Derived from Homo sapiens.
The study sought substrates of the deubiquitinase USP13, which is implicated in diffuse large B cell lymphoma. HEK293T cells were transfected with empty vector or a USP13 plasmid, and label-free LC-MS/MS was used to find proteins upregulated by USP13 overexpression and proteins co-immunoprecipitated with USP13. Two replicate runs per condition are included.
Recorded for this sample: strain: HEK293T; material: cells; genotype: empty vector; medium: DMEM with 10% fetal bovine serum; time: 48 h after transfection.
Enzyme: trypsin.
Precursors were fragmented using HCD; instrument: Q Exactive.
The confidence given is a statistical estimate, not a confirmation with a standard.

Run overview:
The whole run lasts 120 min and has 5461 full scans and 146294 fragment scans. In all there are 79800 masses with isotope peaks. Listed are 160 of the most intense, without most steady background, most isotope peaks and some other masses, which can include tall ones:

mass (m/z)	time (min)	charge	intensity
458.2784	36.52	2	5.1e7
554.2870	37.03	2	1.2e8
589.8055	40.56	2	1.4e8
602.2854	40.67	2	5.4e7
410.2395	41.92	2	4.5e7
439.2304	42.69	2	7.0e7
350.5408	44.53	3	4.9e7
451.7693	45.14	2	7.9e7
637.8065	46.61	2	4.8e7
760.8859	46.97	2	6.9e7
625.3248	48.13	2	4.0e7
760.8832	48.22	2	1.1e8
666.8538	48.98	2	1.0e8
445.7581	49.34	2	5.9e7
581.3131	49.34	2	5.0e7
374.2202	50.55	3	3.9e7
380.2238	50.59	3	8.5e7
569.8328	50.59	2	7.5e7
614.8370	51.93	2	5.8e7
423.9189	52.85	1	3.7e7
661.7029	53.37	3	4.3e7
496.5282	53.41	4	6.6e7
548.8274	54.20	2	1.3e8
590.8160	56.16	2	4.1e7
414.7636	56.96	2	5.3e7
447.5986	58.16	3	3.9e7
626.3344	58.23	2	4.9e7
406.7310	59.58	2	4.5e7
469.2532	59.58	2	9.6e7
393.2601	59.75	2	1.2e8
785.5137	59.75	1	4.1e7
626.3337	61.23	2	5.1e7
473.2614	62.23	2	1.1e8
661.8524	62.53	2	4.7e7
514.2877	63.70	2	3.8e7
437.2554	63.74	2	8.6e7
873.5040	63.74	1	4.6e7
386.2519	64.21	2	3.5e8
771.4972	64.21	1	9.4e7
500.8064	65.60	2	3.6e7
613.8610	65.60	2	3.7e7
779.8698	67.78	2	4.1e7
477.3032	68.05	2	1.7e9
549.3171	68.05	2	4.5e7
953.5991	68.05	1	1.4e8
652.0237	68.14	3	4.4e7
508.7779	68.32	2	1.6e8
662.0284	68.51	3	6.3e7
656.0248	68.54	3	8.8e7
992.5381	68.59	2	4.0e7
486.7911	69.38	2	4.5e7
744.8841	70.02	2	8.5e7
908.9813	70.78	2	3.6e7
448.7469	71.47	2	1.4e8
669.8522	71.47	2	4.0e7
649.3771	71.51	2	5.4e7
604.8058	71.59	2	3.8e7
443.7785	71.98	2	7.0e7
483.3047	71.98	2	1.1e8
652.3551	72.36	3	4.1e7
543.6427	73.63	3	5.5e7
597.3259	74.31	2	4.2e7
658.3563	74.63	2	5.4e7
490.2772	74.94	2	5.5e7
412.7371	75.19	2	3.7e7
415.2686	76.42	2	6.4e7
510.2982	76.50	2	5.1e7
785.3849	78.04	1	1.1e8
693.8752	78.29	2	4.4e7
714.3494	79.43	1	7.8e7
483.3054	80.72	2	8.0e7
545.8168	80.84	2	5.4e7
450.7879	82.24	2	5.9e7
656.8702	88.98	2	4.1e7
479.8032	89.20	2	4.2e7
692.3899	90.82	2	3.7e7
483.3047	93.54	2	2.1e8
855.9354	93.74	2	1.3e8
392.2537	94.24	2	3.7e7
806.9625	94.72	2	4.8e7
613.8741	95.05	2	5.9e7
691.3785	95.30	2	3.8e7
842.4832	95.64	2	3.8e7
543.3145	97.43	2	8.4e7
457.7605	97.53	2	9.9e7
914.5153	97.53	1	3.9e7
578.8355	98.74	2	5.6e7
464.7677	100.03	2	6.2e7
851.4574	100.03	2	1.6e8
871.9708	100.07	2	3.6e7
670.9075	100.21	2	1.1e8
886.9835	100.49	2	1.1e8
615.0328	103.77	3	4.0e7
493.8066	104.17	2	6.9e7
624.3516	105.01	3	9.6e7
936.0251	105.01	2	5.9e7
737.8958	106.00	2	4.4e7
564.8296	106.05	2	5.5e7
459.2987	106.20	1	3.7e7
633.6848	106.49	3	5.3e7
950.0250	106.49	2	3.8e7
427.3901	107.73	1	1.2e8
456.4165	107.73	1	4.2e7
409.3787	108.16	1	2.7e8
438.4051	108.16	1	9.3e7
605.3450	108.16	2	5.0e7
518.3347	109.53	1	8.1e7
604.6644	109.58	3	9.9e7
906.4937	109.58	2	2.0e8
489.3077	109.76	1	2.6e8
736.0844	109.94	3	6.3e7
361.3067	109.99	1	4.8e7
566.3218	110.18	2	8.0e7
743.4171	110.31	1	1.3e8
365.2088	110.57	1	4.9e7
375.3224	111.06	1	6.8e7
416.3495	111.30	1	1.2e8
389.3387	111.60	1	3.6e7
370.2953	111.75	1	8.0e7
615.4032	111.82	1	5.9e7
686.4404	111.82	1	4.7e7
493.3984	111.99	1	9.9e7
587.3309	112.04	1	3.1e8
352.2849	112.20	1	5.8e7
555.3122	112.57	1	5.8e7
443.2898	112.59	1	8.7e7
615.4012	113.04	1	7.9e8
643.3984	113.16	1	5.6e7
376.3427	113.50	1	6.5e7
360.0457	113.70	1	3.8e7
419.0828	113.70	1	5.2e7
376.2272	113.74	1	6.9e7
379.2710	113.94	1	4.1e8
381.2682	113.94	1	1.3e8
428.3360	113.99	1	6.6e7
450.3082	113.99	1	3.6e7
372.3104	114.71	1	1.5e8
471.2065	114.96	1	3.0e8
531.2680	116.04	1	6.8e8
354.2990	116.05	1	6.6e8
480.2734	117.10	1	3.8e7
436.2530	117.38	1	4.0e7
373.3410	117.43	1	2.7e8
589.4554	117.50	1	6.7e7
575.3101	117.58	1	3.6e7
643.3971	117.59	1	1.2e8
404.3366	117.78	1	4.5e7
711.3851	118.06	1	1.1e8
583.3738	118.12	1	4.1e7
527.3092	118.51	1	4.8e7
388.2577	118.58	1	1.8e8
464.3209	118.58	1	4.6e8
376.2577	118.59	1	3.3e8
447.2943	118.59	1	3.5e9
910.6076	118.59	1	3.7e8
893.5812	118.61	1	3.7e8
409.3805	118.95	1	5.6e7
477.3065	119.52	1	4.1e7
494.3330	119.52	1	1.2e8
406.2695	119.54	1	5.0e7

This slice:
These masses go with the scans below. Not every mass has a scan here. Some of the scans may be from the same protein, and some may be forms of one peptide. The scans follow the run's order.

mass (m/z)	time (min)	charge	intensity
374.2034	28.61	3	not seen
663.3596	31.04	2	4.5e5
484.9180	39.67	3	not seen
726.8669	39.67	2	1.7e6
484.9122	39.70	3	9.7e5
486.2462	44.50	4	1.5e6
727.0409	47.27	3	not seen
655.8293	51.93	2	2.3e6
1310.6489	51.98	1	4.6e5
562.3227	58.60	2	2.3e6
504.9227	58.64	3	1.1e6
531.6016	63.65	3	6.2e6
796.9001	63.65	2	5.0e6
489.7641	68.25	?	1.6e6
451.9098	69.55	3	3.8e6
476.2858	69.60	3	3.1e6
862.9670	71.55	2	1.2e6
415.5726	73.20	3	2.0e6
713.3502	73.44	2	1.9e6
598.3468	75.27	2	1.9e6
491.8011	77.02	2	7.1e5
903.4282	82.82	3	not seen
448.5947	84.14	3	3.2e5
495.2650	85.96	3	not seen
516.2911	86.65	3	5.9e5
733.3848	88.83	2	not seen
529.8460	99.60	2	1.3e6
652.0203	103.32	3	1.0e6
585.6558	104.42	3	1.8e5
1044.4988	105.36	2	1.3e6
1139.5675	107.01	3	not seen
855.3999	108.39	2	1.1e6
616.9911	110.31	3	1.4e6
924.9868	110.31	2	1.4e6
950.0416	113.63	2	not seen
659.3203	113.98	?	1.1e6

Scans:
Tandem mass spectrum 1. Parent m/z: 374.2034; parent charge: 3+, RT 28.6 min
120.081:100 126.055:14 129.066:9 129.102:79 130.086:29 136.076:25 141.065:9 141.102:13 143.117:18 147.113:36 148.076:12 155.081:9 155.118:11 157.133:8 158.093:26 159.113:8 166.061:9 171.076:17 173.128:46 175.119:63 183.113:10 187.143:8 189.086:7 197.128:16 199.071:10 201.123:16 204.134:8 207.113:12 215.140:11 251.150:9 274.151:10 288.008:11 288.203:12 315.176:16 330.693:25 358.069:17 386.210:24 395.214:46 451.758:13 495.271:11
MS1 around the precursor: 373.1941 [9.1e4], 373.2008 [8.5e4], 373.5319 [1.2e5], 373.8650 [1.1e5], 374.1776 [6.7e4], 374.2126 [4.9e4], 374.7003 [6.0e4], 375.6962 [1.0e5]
Ion assignments: 147.11 [y1 +K]; 315.18 [b4]; 386.21 [b5 +A]; 130.09 [y1-17]; 129.10 [a2]
Rank 1: VGSAAQTRAMK with an M+1 precursor 65%; alternatively KESRLESSGK 15%; alternatively none of these 20%

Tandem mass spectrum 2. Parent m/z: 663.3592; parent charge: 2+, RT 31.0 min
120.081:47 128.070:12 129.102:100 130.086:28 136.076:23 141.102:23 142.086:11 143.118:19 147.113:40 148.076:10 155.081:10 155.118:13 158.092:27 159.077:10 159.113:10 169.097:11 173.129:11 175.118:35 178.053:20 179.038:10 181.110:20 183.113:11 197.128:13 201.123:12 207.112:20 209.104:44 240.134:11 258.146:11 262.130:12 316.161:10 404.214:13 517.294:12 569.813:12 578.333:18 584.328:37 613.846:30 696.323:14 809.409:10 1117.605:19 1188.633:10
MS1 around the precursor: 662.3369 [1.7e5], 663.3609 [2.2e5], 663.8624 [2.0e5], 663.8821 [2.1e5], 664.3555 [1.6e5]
Ion assignments: 147.11 [y1 +K]; 404.21 [y4 +GAE]; 517.29 [y5 +L]; 1117.61 [y11]; 1188.63 [y12 +A]; 209.10 [b2 +HA]; 696.32 [b7]; 809.41 [b8 +I]; 129.10 [y1-18]; 130.09 [y1-17]; 258.15 [y2-18]; 262.13 [b3-18]; 181.11 [a2]
Rank 1: HAASTVQ[+0.9840]ILGAEK 95%

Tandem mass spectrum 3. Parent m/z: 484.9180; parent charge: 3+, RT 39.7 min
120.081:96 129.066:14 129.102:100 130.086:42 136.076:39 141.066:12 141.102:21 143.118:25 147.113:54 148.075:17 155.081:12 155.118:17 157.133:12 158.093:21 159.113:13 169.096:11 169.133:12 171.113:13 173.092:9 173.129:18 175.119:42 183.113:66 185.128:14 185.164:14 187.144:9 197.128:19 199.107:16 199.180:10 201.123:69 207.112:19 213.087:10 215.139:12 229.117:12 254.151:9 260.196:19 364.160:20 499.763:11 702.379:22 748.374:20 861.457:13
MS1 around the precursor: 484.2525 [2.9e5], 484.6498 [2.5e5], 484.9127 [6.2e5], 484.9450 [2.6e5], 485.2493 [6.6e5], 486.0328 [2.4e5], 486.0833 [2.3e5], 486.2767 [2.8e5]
Ion assignments: 147.11 [y1 +K]; 260.20 [y2 +L]; 748.37 [y6]; 861.46 [y7 +I]; 499.76 [y8^2 +H]; 229.12 [b2 +EV]; 129.10 [y1-18]; 130.09 [y1-17]; 201.12 [a2]; 364.16 [internal PEH]
Rank 1: EVPEHITEEELK 90%

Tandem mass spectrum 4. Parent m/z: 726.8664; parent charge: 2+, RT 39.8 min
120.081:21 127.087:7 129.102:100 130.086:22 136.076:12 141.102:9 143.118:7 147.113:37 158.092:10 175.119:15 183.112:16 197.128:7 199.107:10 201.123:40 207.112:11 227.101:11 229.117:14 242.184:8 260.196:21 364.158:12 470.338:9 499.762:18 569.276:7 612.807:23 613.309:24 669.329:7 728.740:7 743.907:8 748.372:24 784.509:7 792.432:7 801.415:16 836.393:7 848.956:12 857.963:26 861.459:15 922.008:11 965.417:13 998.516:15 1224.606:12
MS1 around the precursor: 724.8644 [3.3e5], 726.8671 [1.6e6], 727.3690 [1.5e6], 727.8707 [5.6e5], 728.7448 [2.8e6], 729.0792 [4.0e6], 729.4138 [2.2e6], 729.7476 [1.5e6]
Same neutral mass as scan 3, in a different charge state and at about the same time. The peaks in common include that scan's b2, y1, y2, y6, y7 and y8^2.
Ion assignments: 147.11 [y1 +K]; 260.20 [y2 +L]; 748.37 [y6]; 861.46 [y7 +I]; 998.52 [y8 +H]; 499.76 [y8^2]; 1224.61 [y10 +PE]; 612.81 [y10^2]; 229.12 [b2 +EV]; 129.10 [y1-18]; 130.09 [y1-17]; 242.18 [y2-18]; 201.12 [a2]; 364.16 [internal PEH]; 613.31 [y10^2+i]
Rank 1: EVPEHITEEELK 99%

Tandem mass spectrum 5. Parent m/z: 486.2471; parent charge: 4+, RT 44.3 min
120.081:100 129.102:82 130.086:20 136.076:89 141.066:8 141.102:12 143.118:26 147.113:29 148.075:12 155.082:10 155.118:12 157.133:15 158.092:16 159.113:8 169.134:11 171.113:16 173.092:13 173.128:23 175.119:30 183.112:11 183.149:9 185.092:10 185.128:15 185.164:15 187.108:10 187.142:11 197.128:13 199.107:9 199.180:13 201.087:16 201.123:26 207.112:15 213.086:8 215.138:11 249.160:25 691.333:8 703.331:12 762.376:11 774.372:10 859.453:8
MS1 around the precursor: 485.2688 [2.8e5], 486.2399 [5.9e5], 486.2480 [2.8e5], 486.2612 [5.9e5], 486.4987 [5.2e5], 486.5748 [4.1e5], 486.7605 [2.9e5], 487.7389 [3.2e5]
Ion assignments: 147.11 [y1 +K]; 691.33 [y16^2]; 158.09 [b3^2 +KEG]; 129.10 [y1-18]; 130.09 [y1-17]; 187.11 [y2-17]
Rank 1: KEGTGSTATSSSSTAGAAGKGK with an M+1 precursor 55%; alternatively VSYFVFGDFNFRLDSK with an M+1 precursor 5%; alternatively none of these 40%

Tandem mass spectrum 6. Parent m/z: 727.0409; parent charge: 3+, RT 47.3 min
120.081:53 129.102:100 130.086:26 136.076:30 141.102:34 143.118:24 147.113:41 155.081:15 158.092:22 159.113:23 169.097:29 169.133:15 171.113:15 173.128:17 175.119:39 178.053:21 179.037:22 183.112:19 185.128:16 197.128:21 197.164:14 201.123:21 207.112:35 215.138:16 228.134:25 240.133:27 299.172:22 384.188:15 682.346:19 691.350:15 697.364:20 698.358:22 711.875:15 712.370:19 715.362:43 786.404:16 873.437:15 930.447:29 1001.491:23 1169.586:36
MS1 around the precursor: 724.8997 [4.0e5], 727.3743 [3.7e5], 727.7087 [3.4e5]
Ion assignments: 147.11 [y1 +K]; 715.36 [y7]; 786.40 [y8 +A]; 873.44 [y9 +S]; 930.45 [y10 +G]; 1001.49 [y11 +A]; 1169.59 [y13 +PA]; 228.13 [b3 +GAV]; 299.17 [b4 +A]; 129.10 [y1-18]; 130.09 [y1-17]; 697.36 [y7-18]; 691.35 [y16-17^2]; 240.13 [internal AAP]; 384.19 [internal PGSAA]
Rank 1: GAVAVSAAPGSAAPAAGSAPAAAEEK 90%

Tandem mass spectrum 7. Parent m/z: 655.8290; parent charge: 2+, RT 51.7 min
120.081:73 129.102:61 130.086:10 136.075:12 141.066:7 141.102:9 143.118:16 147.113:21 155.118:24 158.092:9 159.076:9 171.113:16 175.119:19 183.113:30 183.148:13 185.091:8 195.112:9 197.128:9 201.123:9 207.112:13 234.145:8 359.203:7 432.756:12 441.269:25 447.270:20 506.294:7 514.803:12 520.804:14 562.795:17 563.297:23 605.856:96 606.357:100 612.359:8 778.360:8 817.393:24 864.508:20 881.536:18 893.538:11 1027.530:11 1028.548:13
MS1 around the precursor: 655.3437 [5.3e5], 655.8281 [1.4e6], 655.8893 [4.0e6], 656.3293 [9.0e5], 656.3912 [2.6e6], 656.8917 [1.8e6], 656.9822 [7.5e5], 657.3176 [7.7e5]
Ion assignments: 147.11 [y1 +K]; 234.15 [y2 +S]; 817.39 [y7]; 1027.53 [y9 +PL]; 562.80 [y10^2 +P]; 129.10 [y1-18]; 130.09 [y1-17]; 159.08 [a2]; 563.30 [y10^2+i]; 1028.55 [y9+i]
Rank 1: GEPPLPEEDLSK 90%

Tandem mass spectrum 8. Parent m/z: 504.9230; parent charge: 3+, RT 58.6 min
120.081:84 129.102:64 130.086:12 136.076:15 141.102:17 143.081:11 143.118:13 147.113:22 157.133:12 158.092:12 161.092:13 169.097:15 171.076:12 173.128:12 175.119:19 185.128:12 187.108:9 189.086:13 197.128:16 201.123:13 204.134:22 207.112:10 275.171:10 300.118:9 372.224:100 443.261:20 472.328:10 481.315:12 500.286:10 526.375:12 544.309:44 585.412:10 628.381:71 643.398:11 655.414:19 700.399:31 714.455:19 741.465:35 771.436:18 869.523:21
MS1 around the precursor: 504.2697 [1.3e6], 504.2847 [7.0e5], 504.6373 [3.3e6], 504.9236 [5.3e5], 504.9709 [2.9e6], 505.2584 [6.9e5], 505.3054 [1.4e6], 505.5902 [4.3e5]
Ion assignments: 147.11 [y1 +K]; 204.13 [y2 +G]; 628.38 [b5]; 741.47 [b6 +L]; 129.10 [y1-18]; 130.09 [y1-17]; 187.11 [y2-17]; 136.08 [imm(Y)]
Rank 1: EKEKILSSDDYGK with an M+1 precursor 85%; alternatively VSYTSQERELDGK with an M+1 precursor 5%

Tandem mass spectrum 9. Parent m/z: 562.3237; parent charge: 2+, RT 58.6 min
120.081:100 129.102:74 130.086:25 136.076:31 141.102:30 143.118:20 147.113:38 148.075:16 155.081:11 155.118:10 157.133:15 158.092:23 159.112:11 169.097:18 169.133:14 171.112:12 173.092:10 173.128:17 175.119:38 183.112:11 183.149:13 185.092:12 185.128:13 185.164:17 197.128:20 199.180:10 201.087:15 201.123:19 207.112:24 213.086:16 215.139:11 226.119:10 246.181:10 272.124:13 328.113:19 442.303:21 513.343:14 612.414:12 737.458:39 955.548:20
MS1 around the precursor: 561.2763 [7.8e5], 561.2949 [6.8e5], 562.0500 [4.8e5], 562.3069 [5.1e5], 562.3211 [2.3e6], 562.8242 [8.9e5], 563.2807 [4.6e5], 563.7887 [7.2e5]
Ion assignments: 147.11 [y1 +K]; 246.18 [y2 +V]; 442.30 [y4 +PV]; 513.34 [y5 +A]; 612.41 [y6 +V]; 955.55 [y9 +DDL]; 169.10 [b2 +AP]; 129.10 [y1-18]; 130.09 [y1-17]; 141.10 [a2]; 328.11 [internal PDD]
Rank 1: APDDLVAPVVK 99%

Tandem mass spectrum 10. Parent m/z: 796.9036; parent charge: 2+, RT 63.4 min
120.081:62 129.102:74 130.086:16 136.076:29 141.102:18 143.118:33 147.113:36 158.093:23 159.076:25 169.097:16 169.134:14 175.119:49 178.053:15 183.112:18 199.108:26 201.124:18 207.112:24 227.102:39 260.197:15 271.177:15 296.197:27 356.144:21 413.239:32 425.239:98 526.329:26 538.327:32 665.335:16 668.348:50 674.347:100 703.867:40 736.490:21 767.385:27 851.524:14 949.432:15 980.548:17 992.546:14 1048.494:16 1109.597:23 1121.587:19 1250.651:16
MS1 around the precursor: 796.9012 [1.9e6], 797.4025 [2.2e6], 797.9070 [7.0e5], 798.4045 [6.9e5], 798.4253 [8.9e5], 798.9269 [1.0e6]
Ion assignments: 175.12 [y1 +R]; 736.49 [y6]; 980.55 [y8 +ED]; 1109.60 [y9 +E]; 668.35 [y11^2 +PE]; 703.87 [y12^2 +A]; 158.09 [y1-17]; 271.18 [y2-17]; 159.08 [a2]; 356.14 [internal PEE]
Rank 1: ADAPEEEDHVLVLR 99%

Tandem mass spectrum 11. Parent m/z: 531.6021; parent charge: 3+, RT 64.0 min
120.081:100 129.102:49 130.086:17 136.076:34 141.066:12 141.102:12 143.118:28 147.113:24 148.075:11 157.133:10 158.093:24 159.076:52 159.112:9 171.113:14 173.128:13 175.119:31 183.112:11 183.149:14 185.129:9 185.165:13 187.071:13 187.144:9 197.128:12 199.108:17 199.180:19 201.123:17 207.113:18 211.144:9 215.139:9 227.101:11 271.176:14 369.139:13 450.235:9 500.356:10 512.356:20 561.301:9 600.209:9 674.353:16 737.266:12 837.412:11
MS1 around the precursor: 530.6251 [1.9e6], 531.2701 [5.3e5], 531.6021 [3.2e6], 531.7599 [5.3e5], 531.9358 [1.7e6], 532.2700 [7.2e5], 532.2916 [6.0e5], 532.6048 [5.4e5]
Ion assignments: 175.12 [y1 +R]; 500.36 [y4 +LVL]; 187.07 [b2 +AD]; 158.09 [y1-17]; 271.18 [y2-17]; 159.08 [a2]
Rank 1: ADAPEEEDHVLVLR 60%; alternatively none of these 40%

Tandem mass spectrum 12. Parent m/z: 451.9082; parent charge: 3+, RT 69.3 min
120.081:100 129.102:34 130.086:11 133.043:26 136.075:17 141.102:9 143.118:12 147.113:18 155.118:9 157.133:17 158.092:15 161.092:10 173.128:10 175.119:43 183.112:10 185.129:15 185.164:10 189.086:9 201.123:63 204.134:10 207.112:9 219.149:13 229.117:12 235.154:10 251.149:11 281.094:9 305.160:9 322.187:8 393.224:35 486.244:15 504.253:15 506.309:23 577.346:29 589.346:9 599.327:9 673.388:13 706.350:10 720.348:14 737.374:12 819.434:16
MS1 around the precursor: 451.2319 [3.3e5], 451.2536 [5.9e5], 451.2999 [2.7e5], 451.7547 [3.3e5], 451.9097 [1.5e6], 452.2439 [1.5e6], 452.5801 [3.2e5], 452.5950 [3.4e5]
Ion assignments: 147.11 [y1 +K]; 204.13 [y2 +G]; 589.35 [y6]; 720.35 [y7 +M]; 129.10 [y1-18]; 130.09 [y1-17]; 120.08 [imm(F)]
Rank 1: AAVFRSMNSALGK with an M+2 precursor 55%; alternatively AAVFRSMN[+0.9840]SALGK with an M+1 precursor 30%; alternatively none of these 15%

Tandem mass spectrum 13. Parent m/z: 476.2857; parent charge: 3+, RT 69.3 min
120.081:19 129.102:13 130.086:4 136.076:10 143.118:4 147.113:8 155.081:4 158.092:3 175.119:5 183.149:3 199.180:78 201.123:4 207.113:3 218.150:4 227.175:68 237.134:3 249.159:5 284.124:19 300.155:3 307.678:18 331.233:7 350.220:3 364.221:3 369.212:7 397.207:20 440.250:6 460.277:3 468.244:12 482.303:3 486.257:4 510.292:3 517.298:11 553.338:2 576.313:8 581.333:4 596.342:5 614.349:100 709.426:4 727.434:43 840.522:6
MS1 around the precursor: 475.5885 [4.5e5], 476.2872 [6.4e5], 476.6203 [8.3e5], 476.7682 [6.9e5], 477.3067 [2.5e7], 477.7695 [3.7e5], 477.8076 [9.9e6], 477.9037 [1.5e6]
Ion assignments: 175.12 [y1 +R]; 517.30 [y4 +TLQ]; 614.35 [y5 +P]; 307.68 [y5^2]; 727.43 [y6 +I]; 364.22 [y6^2]; 158.09 [y1-17]; 596.34 [y5-18]; 709.43 [y6-18]; 300.16 [internal GEI]; 397.21 [internal GEIP]
Rank 1: RLSRGEIPTLQR with an M+1 precursor 35%; alternatively none of these 65%

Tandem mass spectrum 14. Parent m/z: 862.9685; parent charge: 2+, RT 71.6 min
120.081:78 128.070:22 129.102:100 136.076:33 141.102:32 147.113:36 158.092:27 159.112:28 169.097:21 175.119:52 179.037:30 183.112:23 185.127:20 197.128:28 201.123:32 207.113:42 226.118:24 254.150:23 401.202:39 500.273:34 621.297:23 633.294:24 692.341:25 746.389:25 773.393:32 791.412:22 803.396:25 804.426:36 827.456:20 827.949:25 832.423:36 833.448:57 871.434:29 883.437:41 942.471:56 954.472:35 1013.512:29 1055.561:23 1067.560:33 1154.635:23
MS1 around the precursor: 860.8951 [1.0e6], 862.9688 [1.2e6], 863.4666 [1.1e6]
Ion assignments: 692.34 [y8]; 942.47 [y10 +HL]; 1013.51 [y11 +A]; 201.12 [b2 +VT]; 401.20 [b4 +AE]; 500.27 [b5 +V]; 804.43 [y17-18^2]; 183.11 [b2-18]; 254.15 [b3-18]
Rank 1: VTAEVVLAHLGGGSTSRA 90%

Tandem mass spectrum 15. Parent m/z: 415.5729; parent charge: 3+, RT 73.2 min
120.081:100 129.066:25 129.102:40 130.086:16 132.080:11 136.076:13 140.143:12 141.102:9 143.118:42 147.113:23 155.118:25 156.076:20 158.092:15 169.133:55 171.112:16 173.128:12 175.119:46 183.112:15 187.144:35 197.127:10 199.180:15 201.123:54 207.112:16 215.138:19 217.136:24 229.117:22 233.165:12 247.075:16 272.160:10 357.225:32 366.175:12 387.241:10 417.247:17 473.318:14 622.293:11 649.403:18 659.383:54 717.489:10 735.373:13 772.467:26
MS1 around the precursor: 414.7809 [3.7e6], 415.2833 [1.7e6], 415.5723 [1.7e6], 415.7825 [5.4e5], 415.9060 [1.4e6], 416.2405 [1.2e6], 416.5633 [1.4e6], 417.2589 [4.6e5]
Ion assignments: 175.12 [y1 +R]; 473.32 [y4 +GLK]; 659.38 [y6 +GE]; 772.47 [y7 +L]; 158.09 [y1-17]; 217.14 [a2]
Rank 1: LMDLLGEGLKR 90%

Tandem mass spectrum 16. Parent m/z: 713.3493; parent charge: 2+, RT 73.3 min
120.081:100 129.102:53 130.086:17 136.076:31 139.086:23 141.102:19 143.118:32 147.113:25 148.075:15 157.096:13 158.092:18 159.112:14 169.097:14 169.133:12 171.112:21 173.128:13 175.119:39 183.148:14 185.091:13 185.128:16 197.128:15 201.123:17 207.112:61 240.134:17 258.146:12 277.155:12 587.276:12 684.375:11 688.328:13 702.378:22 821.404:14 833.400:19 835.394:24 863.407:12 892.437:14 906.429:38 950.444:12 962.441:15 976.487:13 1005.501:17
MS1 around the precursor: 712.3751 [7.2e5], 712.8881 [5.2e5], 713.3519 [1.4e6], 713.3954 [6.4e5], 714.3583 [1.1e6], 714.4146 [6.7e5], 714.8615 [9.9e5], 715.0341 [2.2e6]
Ion assignments: 175.12 [y1 +R]; 906.43 [y8]; 1005.50 [y9 +V]; 258.15 [b3 +VSA]; 158.09 [y1-17]; 169.10 [b2-18]; 240.13 [b3-18]; 159.11 [a2]; 136.08 [imm(Y)]
Rank 1: VSAYVDTTADLDR 90%

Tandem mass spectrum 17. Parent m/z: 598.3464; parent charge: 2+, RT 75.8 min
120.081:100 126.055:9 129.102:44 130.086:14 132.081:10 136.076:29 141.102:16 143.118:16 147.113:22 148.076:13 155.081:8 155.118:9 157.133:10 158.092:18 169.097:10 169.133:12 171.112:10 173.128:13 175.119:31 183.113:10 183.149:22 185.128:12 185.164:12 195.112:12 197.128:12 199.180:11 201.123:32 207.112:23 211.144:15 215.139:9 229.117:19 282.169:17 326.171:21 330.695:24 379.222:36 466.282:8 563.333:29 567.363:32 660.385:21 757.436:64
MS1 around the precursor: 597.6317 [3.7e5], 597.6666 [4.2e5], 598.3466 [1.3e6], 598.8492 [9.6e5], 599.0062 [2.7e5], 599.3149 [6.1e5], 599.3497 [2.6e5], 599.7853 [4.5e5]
Ion assignments: 175.12 [y1 +R]; 466.28 [y4 +PPP]; 563.33 [y5 +P]; 282.17 [y5^2]; 660.39 [y6 +P]; 330.70 [y6^2]; 757.44 [y7 +P]; 379.22 [y7^2]; 229.12 [b2 +N[+0.9840]L]; 326.17 [b3 +P]; 158.09 [y1-17]; 201.12 [a2]
Rank 1: N[+0.9840]LPLPPPPPPR 98%

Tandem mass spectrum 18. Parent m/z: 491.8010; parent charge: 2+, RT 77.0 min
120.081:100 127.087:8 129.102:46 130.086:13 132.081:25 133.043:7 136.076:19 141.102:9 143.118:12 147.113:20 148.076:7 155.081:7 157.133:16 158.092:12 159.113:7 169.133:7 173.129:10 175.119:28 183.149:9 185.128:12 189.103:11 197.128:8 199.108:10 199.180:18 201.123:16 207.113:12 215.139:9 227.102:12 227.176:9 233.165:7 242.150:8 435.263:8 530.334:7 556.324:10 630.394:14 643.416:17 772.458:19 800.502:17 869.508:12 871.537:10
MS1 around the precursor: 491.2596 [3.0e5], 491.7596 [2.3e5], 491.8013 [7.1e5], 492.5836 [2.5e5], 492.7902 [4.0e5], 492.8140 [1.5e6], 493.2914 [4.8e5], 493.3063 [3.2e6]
Ion assignments: 175.12 [y1 +R]; 530.33 [y4 +LLE]; 643.42 [y5 +L]; 772.46 [y6 +Q[+0.9840]]; 869.51 [y7 +P]; 435.26 [y7^2]; 158.09 [y1-17]; 183.15 [a2]
Rank 1: IPQ[+0.9840]LLLER 99%

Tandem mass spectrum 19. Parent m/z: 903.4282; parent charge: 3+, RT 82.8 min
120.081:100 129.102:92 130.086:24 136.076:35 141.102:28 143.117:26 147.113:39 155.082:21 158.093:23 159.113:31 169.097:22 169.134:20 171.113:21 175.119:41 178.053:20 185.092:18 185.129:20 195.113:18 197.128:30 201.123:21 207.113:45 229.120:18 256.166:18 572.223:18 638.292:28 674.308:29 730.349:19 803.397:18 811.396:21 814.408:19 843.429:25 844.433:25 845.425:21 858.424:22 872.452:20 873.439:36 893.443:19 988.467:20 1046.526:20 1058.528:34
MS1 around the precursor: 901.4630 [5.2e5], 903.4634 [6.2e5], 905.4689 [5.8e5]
Ion assignments: 175.12 [y1 +R]; 844.43 [y7]; 158.09 [y1-17]; 638.29 [b12-17^2]; 120.08 [imm(F)]; 136.08 [imm(Y)]; 845.43 [y7+i]
Rank 1: AGMFVSKFFGGYVPEM[+15.9949]VLTPDDQR with an M+1 precursor 30%; alternatively AGM[+15.9949]FVSKFFGGYVPEMVLTPDDQ[+0.9840]R 15%; alternatively AGM[+15.9949]FVSKFFGGYVPEMVLTPDDQR with an M+1 precursor 10%; alternatively none of these 45%

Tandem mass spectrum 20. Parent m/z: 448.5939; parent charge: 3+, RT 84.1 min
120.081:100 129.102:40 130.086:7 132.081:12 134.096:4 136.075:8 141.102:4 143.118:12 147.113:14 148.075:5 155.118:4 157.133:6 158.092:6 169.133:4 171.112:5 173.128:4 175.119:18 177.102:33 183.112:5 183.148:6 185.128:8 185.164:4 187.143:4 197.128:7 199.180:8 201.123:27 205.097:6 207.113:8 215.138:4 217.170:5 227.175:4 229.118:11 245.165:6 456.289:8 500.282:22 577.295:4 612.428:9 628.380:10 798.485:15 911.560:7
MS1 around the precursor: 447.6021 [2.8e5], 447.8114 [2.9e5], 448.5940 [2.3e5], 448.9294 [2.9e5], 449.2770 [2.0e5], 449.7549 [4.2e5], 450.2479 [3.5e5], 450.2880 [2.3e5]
Ion assignments: 175.12 [y1 +R]; 500.28 [y4 +PVQ[+0.9840]]; 628.38 [y5 +K]; 798.49 [y7 +GI]; 911.56 [y8 +L]; 456.29 [y8^2]; 205.10 [b2 +GF]; 158.09 [y1-17]; 177.10 [a2]; 143.12 [internal LG-28]; 169.13 [internal PV-28]; 171.11 [internal LG]; 197.13 [internal PV]; 199.18 [internal IL-28]; 201.12 [internal DI-28]; 227.18 [internal IL]; 229.12 [internal DI]; 120.08 [imm(F)]
Rank 1: GFDILGIKPVQ[+0.9840]R 95%

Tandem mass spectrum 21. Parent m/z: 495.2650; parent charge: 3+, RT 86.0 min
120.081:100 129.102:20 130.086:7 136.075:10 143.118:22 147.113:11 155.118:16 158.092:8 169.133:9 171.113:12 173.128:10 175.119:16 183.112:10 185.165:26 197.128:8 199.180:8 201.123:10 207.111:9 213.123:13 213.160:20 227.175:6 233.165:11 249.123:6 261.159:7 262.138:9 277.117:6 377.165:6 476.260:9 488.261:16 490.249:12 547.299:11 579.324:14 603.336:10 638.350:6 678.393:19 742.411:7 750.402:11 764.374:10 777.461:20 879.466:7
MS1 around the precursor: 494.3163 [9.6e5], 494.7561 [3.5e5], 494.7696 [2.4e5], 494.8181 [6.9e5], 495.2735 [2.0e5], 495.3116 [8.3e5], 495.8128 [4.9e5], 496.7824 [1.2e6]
Ion assignments: 147.11 [y1 +K]; 261.16 [y2 +N]; 547.30 [y5 +KTG]; 171.11 [b3^2 +AIR]; 603.34 [b5 +DF]; 750.40 [b6 +F]; 129.10 [y1-18]; 130.09 [y1-17]; 120.08 [imm(F)]
Rank 1: AIRDFFWKTGNK with an M+1 precursor 90%; alternatively AIRDFFWKTGN[+0.9840]K 10%

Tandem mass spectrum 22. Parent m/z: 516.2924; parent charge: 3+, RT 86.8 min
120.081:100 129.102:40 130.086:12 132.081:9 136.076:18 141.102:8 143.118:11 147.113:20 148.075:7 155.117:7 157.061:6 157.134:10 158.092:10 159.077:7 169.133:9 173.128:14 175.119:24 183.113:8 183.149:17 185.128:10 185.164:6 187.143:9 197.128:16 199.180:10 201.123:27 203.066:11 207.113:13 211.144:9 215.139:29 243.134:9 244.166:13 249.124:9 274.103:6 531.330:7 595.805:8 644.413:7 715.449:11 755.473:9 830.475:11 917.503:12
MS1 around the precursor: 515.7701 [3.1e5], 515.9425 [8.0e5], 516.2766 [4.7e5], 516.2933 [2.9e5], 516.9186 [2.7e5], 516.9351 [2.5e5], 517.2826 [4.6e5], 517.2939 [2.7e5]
Ion assignments: 147.11 [y1 +K]; 917.50 [y9]; 129.10 [y1-18]; 130.09 [y1-17]
Rank 1: MGTLLNTAISEVIGK 60%; alternatively LAHYNKRSTITSR 10%; alternatively none of these 30%

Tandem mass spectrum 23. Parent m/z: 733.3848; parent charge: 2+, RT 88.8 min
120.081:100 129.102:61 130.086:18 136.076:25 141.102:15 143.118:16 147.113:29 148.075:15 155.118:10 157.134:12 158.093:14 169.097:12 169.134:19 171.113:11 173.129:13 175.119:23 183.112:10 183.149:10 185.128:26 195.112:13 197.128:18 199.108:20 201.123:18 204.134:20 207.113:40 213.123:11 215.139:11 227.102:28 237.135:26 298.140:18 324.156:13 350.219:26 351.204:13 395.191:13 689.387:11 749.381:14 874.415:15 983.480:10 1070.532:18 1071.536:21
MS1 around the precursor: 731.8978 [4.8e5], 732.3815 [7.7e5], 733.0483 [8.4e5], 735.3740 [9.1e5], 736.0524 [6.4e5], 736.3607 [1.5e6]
Ion assignments: 147.11 [y1 +K]; 1070.53 [y11]; 237.14 [b2 +VH]; 324.16 [b3 +S]; 395.19 [b4 +A]; 129.10 [y1-18]; 130.09 [y1-17]; 1071.54 [y11+i]
Rank 1: VHSAPRSGAPAAESK with an M+1 precursor 70%; alternatively none of these 30%

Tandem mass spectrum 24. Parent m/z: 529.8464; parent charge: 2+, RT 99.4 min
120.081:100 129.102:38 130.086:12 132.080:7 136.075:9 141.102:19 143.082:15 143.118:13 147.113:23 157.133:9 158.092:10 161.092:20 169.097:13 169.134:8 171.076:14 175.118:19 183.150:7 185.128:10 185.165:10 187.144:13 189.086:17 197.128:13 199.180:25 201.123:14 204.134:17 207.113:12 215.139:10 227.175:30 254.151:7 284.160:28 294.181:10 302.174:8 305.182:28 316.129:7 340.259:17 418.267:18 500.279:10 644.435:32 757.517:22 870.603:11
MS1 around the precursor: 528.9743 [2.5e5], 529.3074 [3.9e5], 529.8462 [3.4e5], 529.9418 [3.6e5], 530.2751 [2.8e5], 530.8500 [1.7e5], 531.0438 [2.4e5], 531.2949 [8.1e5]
Ion assignments: 147.11 [y1 +K]; 204.13 [y2 +G]; 305.18 [y3 +T]; 418.27 [y4 +L]; 644.44 [y6 +LL]; 757.52 [y7 +L]; 870.60 [y8 +L]; 189.09 [b2 +ST]; 302.17 [b3 +L]; 129.10 [y1-18]; 130.09 [y1-17]; 171.08 [b2-18]; 284.16 [b3-18]; 161.09 [a2]; 340.26 [internal LLL]
Rank 1: STLLLLLTGK 99%

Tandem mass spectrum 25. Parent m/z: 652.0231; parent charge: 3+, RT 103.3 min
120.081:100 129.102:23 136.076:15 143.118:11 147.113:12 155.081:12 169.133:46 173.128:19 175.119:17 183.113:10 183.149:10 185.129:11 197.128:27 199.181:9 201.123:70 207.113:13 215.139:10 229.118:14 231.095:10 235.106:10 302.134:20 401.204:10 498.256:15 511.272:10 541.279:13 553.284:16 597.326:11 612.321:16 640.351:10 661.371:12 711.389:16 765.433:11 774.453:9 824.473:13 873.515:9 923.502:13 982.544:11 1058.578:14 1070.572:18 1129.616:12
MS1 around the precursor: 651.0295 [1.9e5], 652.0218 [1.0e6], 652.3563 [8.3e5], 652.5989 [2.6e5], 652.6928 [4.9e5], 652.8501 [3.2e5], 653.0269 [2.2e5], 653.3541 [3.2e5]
Ion assignments: 511.27 [y5]; 612.32 [y6 +T]; 711.39 [y7 +V]; 824.47 [y8 +L]; 982.54 [y10 +SA]; 1129.62 [y11 +F]; 229.12 [b2 +DL]; 201.12 [a2]; 302.13 [internal TEA]; 401.20 [internal VTEA]; 498.26 [internal PVTEA]; 597.33 [internal PVTEAV]; 120.08 [imm(F)]
Rank 1: DLPVTEAVFSALVTGHARA 90%

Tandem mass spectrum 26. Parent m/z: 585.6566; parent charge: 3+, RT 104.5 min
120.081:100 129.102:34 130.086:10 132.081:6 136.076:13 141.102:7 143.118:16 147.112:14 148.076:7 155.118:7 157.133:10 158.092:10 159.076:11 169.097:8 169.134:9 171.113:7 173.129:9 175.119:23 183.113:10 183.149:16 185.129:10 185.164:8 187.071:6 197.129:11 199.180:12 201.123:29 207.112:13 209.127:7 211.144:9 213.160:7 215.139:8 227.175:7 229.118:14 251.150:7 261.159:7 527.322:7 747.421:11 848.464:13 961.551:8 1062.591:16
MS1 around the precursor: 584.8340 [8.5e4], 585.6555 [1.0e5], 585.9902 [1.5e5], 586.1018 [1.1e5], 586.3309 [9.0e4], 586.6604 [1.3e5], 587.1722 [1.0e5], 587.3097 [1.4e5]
Ion assignments: 175.12 [y1 +R]; 747.42 [y7]; 848.46 [y8 +T]; 961.55 [y9 +L]; 1062.59 [y10 +T]; 229.12 [b2 +ID]; 158.09 [y1-17]; 201.12 [a2]
Rank 1: IDDVLHTLTGAMSLLR 90%

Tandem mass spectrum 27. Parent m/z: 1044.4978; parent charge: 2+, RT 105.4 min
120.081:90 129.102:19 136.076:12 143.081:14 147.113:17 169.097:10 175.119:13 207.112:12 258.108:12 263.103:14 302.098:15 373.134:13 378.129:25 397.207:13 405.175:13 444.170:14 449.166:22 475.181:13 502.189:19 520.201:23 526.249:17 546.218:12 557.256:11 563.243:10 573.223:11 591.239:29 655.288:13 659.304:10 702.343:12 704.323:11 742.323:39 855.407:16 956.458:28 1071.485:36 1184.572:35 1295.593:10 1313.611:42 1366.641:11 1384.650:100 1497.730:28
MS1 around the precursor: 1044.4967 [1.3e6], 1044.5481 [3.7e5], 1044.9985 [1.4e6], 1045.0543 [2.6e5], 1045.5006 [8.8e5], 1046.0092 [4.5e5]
Ion assignments: 147.11 [y1 +K]; 397.21 [y3 +SY]; 526.25 [y4 +E]; 655.29 [y5 +E]; 742.32 [y6 +S]; 855.41 [y7 +L]; 956.46 [y8 +T]; 1071.49 [y9 +D]; 1184.57 [y10 +L]; 1313.61 [y11 +E]; 1384.65 [y12 +A]; 1497.73 [y13 +I]; 143.08 [b2 +AA]; 405.18 [b4 +FD]; 520.20 [b5 +D]; 591.24 [b6 +A]; 704.32 [b7 +I]; 129.10 [y1-18]; 1295.59 [y11-18]; 1366.64 [y12-18]; 502.19 [b5-18]; 573.22 [b6-18]; 563.24 [a6]; 263.10 [internal FD]; 302.10 [internal DDA]; 378.13 [internal FDD]; 449.17 [internal AFDD]; 120.08 [imm(F)]; 136.08 [imm(Y)]
Rank 1: AAFDDAIAELDTLSEESYK 99%

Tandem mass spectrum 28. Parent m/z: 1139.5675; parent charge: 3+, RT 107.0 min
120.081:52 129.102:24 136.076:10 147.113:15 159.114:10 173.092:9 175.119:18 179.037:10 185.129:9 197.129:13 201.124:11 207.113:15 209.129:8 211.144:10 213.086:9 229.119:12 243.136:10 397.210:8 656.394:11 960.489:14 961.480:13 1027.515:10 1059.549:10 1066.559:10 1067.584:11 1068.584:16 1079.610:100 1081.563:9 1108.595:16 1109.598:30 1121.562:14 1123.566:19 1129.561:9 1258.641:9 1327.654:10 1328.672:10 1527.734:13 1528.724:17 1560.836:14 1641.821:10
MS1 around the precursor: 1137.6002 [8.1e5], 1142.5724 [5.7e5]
Ion assignments: 175.12 [y1 +R]; 1108.60 [y10]; 1560.84 [y28-17^2]; 120.08 [imm(F)]; 136.08 [imm(Y)]; 1109.60 [y10+i]
Rank 1: YDLGRSYAM[+15.9949]QVNQPLQTVLNQLFPGYGNGR with an M+1 precursor 25%; alternatively LGLVEMALDMLQFIWEEAHGQQSEQGSLEK 15%; alternatively YDLGRSYAM[+15.9949]QVN[+0.9840]QPLQTVLNQLFPGYGNGR 10%; alternatively YDLGRSYAM[+15.9949]QVNQPLQTVLN[+0.9840]QLFPGYGNGR 10%; alternatively none of these 40%

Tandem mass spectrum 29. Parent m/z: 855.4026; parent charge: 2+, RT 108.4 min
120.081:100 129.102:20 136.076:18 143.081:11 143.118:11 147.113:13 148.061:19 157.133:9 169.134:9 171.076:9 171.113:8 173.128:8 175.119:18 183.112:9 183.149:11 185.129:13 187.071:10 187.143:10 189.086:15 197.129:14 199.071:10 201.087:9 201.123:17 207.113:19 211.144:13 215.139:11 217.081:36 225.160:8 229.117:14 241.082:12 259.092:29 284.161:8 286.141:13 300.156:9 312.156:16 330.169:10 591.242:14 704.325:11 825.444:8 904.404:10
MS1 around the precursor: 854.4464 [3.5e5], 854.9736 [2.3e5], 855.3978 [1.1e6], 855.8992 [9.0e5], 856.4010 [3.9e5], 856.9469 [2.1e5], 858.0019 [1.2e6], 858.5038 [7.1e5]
Relative to scan 27, this peptide measures about 378.19 Da lighter. Recurring here: scan 27's b2, b6 and b7. Moved by the same mass: scan 27's y4 to 148.06 (y1 here).
Ion assignments: 148.06 [y1 +E]; 143.08 [b2 +AA]; 591.24 [b6]; 704.33 [b7 +I]; 904.40 [b9 +AE]; 259.09 [y2-18]; 300.16 [internal DAI]; 312.16 [internal LDT-18]; 330.17 [internal LDT]; 120.08 [imm(F)]
Rank 1: AAFDDAIAELDTLSEE 90%

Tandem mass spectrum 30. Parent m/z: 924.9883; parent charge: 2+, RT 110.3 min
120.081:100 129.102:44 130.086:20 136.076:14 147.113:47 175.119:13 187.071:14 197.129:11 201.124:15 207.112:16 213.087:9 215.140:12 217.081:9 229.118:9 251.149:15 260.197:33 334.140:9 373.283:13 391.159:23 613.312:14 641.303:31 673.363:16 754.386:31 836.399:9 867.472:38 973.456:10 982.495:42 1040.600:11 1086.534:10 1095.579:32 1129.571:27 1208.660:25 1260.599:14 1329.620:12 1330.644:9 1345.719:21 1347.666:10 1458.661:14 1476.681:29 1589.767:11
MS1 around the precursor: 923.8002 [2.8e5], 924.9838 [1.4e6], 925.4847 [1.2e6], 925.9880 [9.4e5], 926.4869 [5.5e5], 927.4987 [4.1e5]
Ion assignments: 147.11 [y1 +K]; 260.20 [y2 +L]; 373.28 [y3 +I]; 1095.58 [y9]; 1208.66 [y10 +L]; 1345.72 [y11 +H]; 673.36 [y11^2]; 187.07 [b2 +N[+0.9840]A]; 334.14 [b3 +F]; 391.16 [b4 +G]; 641.30 [b6 +LH]; 754.39 [b7 +L]; 867.47 [b8 +I]; 982.50 [b9 +D]; 1129.57 [b10 +F]; 1260.60 [b11 +M]; 1476.68 [b13 +SE]; 1589.77 [b14 +I]; 129.10 [y1-18]; 130.09 [y1-17]; 1329.62 [b12-18]; 1458.66 [b13-18]; 613.31 [a6]; 201.12 [internal ID-28]; 217.08 [internal SE]; 229.12 [internal ID]; 251.15 [internal LH]; 120.08 [imm(F)]; 1330.64 [b12-18+i]
Rank 1: N[+0.9840]AFGLHLIDFMSEILK 98%

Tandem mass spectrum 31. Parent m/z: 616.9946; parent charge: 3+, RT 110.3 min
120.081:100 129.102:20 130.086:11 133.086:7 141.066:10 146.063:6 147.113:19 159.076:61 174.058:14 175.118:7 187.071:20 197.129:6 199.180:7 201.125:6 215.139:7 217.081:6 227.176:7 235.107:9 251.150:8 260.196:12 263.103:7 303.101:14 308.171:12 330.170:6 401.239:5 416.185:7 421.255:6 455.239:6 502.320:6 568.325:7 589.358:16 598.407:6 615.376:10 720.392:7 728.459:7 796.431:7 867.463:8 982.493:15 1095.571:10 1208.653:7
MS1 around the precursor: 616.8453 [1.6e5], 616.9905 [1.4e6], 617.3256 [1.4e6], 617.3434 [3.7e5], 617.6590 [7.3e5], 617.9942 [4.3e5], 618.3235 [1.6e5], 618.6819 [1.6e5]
Same neutral mass as scan 30, at another charge and at about the same time. The peaks in common include that scan's b2, b8, b9, y1, y2, y9 and y10.
Ion assignments: 147.11 [y1 +K]; 260.20 [y2 +L]; 502.32 [y4 +EI]; 589.36 [y5 +S]; 720.39 [y6 +M]; 1095.57 [y9 +IDF]; 1208.65 [y10 +L]; 187.07 [b2 +N[+0.9840]A]; 867.46 [b8]; 982.49 [b9 +D]; 129.10 [y1-18]; 130.09 [y1-17]; 159.08 [a2]; 199.18 [internal LI-28]; 217.08 [internal SE]; 227.18 [internal LI]; 235.11 [internal DF-28]; 251.15 [internal LH]; 263.10 [internal DF]; 308.17 [internal GLH]; 330.17 [internal SEI]; 421.26 [internal GLHL]; 455.24 [internal FGLH]; 120.08 [imm(F)]
Rank 1: N[+0.9840]AFGLHLIDFMSEILK 90%

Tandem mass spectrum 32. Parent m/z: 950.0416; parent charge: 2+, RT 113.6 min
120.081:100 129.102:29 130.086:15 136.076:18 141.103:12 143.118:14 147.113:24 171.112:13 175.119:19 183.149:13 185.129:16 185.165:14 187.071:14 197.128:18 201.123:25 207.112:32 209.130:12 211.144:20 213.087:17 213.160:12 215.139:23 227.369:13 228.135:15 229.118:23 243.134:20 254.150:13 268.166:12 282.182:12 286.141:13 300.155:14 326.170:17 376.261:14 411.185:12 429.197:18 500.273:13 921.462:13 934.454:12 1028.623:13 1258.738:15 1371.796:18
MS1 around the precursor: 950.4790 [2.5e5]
Ion assignments: 147.11 [y1 +K]; 1028.62 [y10]; 1258.74 [y12 +TE]; 1371.80 [y13 +L]; 243.13 [b2 +EL]; 429.20 [b4 +AD]; 129.10 [y1-18]; 130.09 [y1-17]; 411.19 [b4-18]; 215.14 [a2]; 286.14 [internal ADV]; 300.16 [internal LAD]
Rank 1: ELADVLTEAVVDSILAIK 90%

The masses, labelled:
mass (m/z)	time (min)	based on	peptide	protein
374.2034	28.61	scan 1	VGSAAQTRAMK with an M+1 precursor (uncertain)	ATP5F1A, if the peptide is right
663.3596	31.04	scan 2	HAASTVQ[+0.9840]ILGAEK	NOP58
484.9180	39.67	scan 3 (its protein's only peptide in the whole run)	EVPEHITEEELK	TRMT10C (rests on one peptide)
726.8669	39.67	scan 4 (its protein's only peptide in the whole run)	EVPEHITEEELK	TRMT10C (rests on one peptide)
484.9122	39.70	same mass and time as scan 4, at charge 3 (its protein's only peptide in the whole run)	EVPEHITEEELK	TRMT10C (rests on one peptide)
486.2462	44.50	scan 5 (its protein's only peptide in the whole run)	KEGTGSTATSSSSTAGAAGKGK with an M+1 precursor (uncertain)	EIF3H, if the peptide is right (rests on one peptide)
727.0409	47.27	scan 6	GAVAVSAAPGSAAPAAGSAPAAAEEK	RPLP2
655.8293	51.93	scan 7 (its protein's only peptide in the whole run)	GEPPLPEEDLSK	EIF3H (rests on one peptide)
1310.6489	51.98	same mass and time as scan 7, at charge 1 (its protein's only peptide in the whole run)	GEPPLPEEDLSK	EIF3H (rests on one peptide)
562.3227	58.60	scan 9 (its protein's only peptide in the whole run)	APDDLVAPVVK	PRPF4 (rests on one peptide)
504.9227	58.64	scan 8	EKEKILSSDDYGK with an M+1 precursor	SPTBN1
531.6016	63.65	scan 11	ADAPEEEDHVLVLR (uncertain)	P4HB, if the peptide is right
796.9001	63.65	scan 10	ADAPEEEDHVLVLR	P4HB
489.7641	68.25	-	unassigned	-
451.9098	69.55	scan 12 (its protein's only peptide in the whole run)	AAVFRSMNSALGK with an M+2 precursor (uncertain)	AIMP2 (rests on one peptide)
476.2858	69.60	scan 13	RLSRGEIPTLQR with an M+1 precursor (only a guess)	-
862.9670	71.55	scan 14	VTAEVVLAHLGGGSTSRA	RPN1
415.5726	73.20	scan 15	LMDLLGEGLKR	RARS1
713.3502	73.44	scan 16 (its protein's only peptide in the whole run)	VSAYVDTTADLDR	SPATS1 (rests on one peptide)
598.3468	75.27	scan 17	N[+0.9840]LPLPPPPPPR	HNRNPK
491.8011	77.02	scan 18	IPQ[+0.9840]LLLER	DHX30
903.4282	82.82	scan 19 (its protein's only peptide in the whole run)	AGMFVSKFFGGYVPEM[+15.9949]VLTPDDQR with an M+1 precursor (only a guess)	MARS1, if the peptide is right (rests on one peptide)
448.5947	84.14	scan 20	GFDILGIKPVQ[+0.9840]R	RARS1
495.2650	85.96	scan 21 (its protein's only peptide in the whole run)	AIRDFFWKTGNK with an M+1 precursor	DERA (rests on one peptide)
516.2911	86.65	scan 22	MGTLLNTAISEVIGK (uncertain)	ZW10, if the peptide is right
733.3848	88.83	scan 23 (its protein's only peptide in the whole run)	VHSAPRSGAPAAESK with an M+1 precursor (uncertain)	PHPT1, if the peptide is right (rests on one peptide)
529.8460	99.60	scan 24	STLLLLLTGK	ABCF1
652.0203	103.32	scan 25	DLPVTEAVFSALVTGHARA	LRPPRC
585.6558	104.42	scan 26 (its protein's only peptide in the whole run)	IDDVLHTLTGAMSLLR	AFDN (rests on one peptide)
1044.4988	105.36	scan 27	AAFDDAIAELDTLSEESYK	YWHAE
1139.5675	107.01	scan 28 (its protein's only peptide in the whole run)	YDLGRSYAM[+15.9949]QVNQPLQTVLNQLFPGYGNGR with an M+1 precursor (only a guess)	UHRF1, if the peptide is right (rests on one peptide)
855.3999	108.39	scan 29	AAFDDAIAELDTLSEE	YWHAE
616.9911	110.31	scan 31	N[+0.9840]AFGLHLIDFMSEILK	NCAPH
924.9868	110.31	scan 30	N[+0.9840]AFGLHLIDFMSEILK	NCAPH
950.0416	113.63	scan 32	ELADVLTEAVVDSILAIK	CCT6A
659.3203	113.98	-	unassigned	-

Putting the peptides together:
- Scans 15 and 20: 2 peptides of Arginine--tRNA ligase, cytoplasmic (RARS1, P54136). These scans cover residues 462-472 and 648-659 of its 660 residues.
- Scans 27 and 29: 2 peptides of 14-3-3 protein epsilon (YWHAE, P62258). These scans cover residues 197-215 of its 255 residues.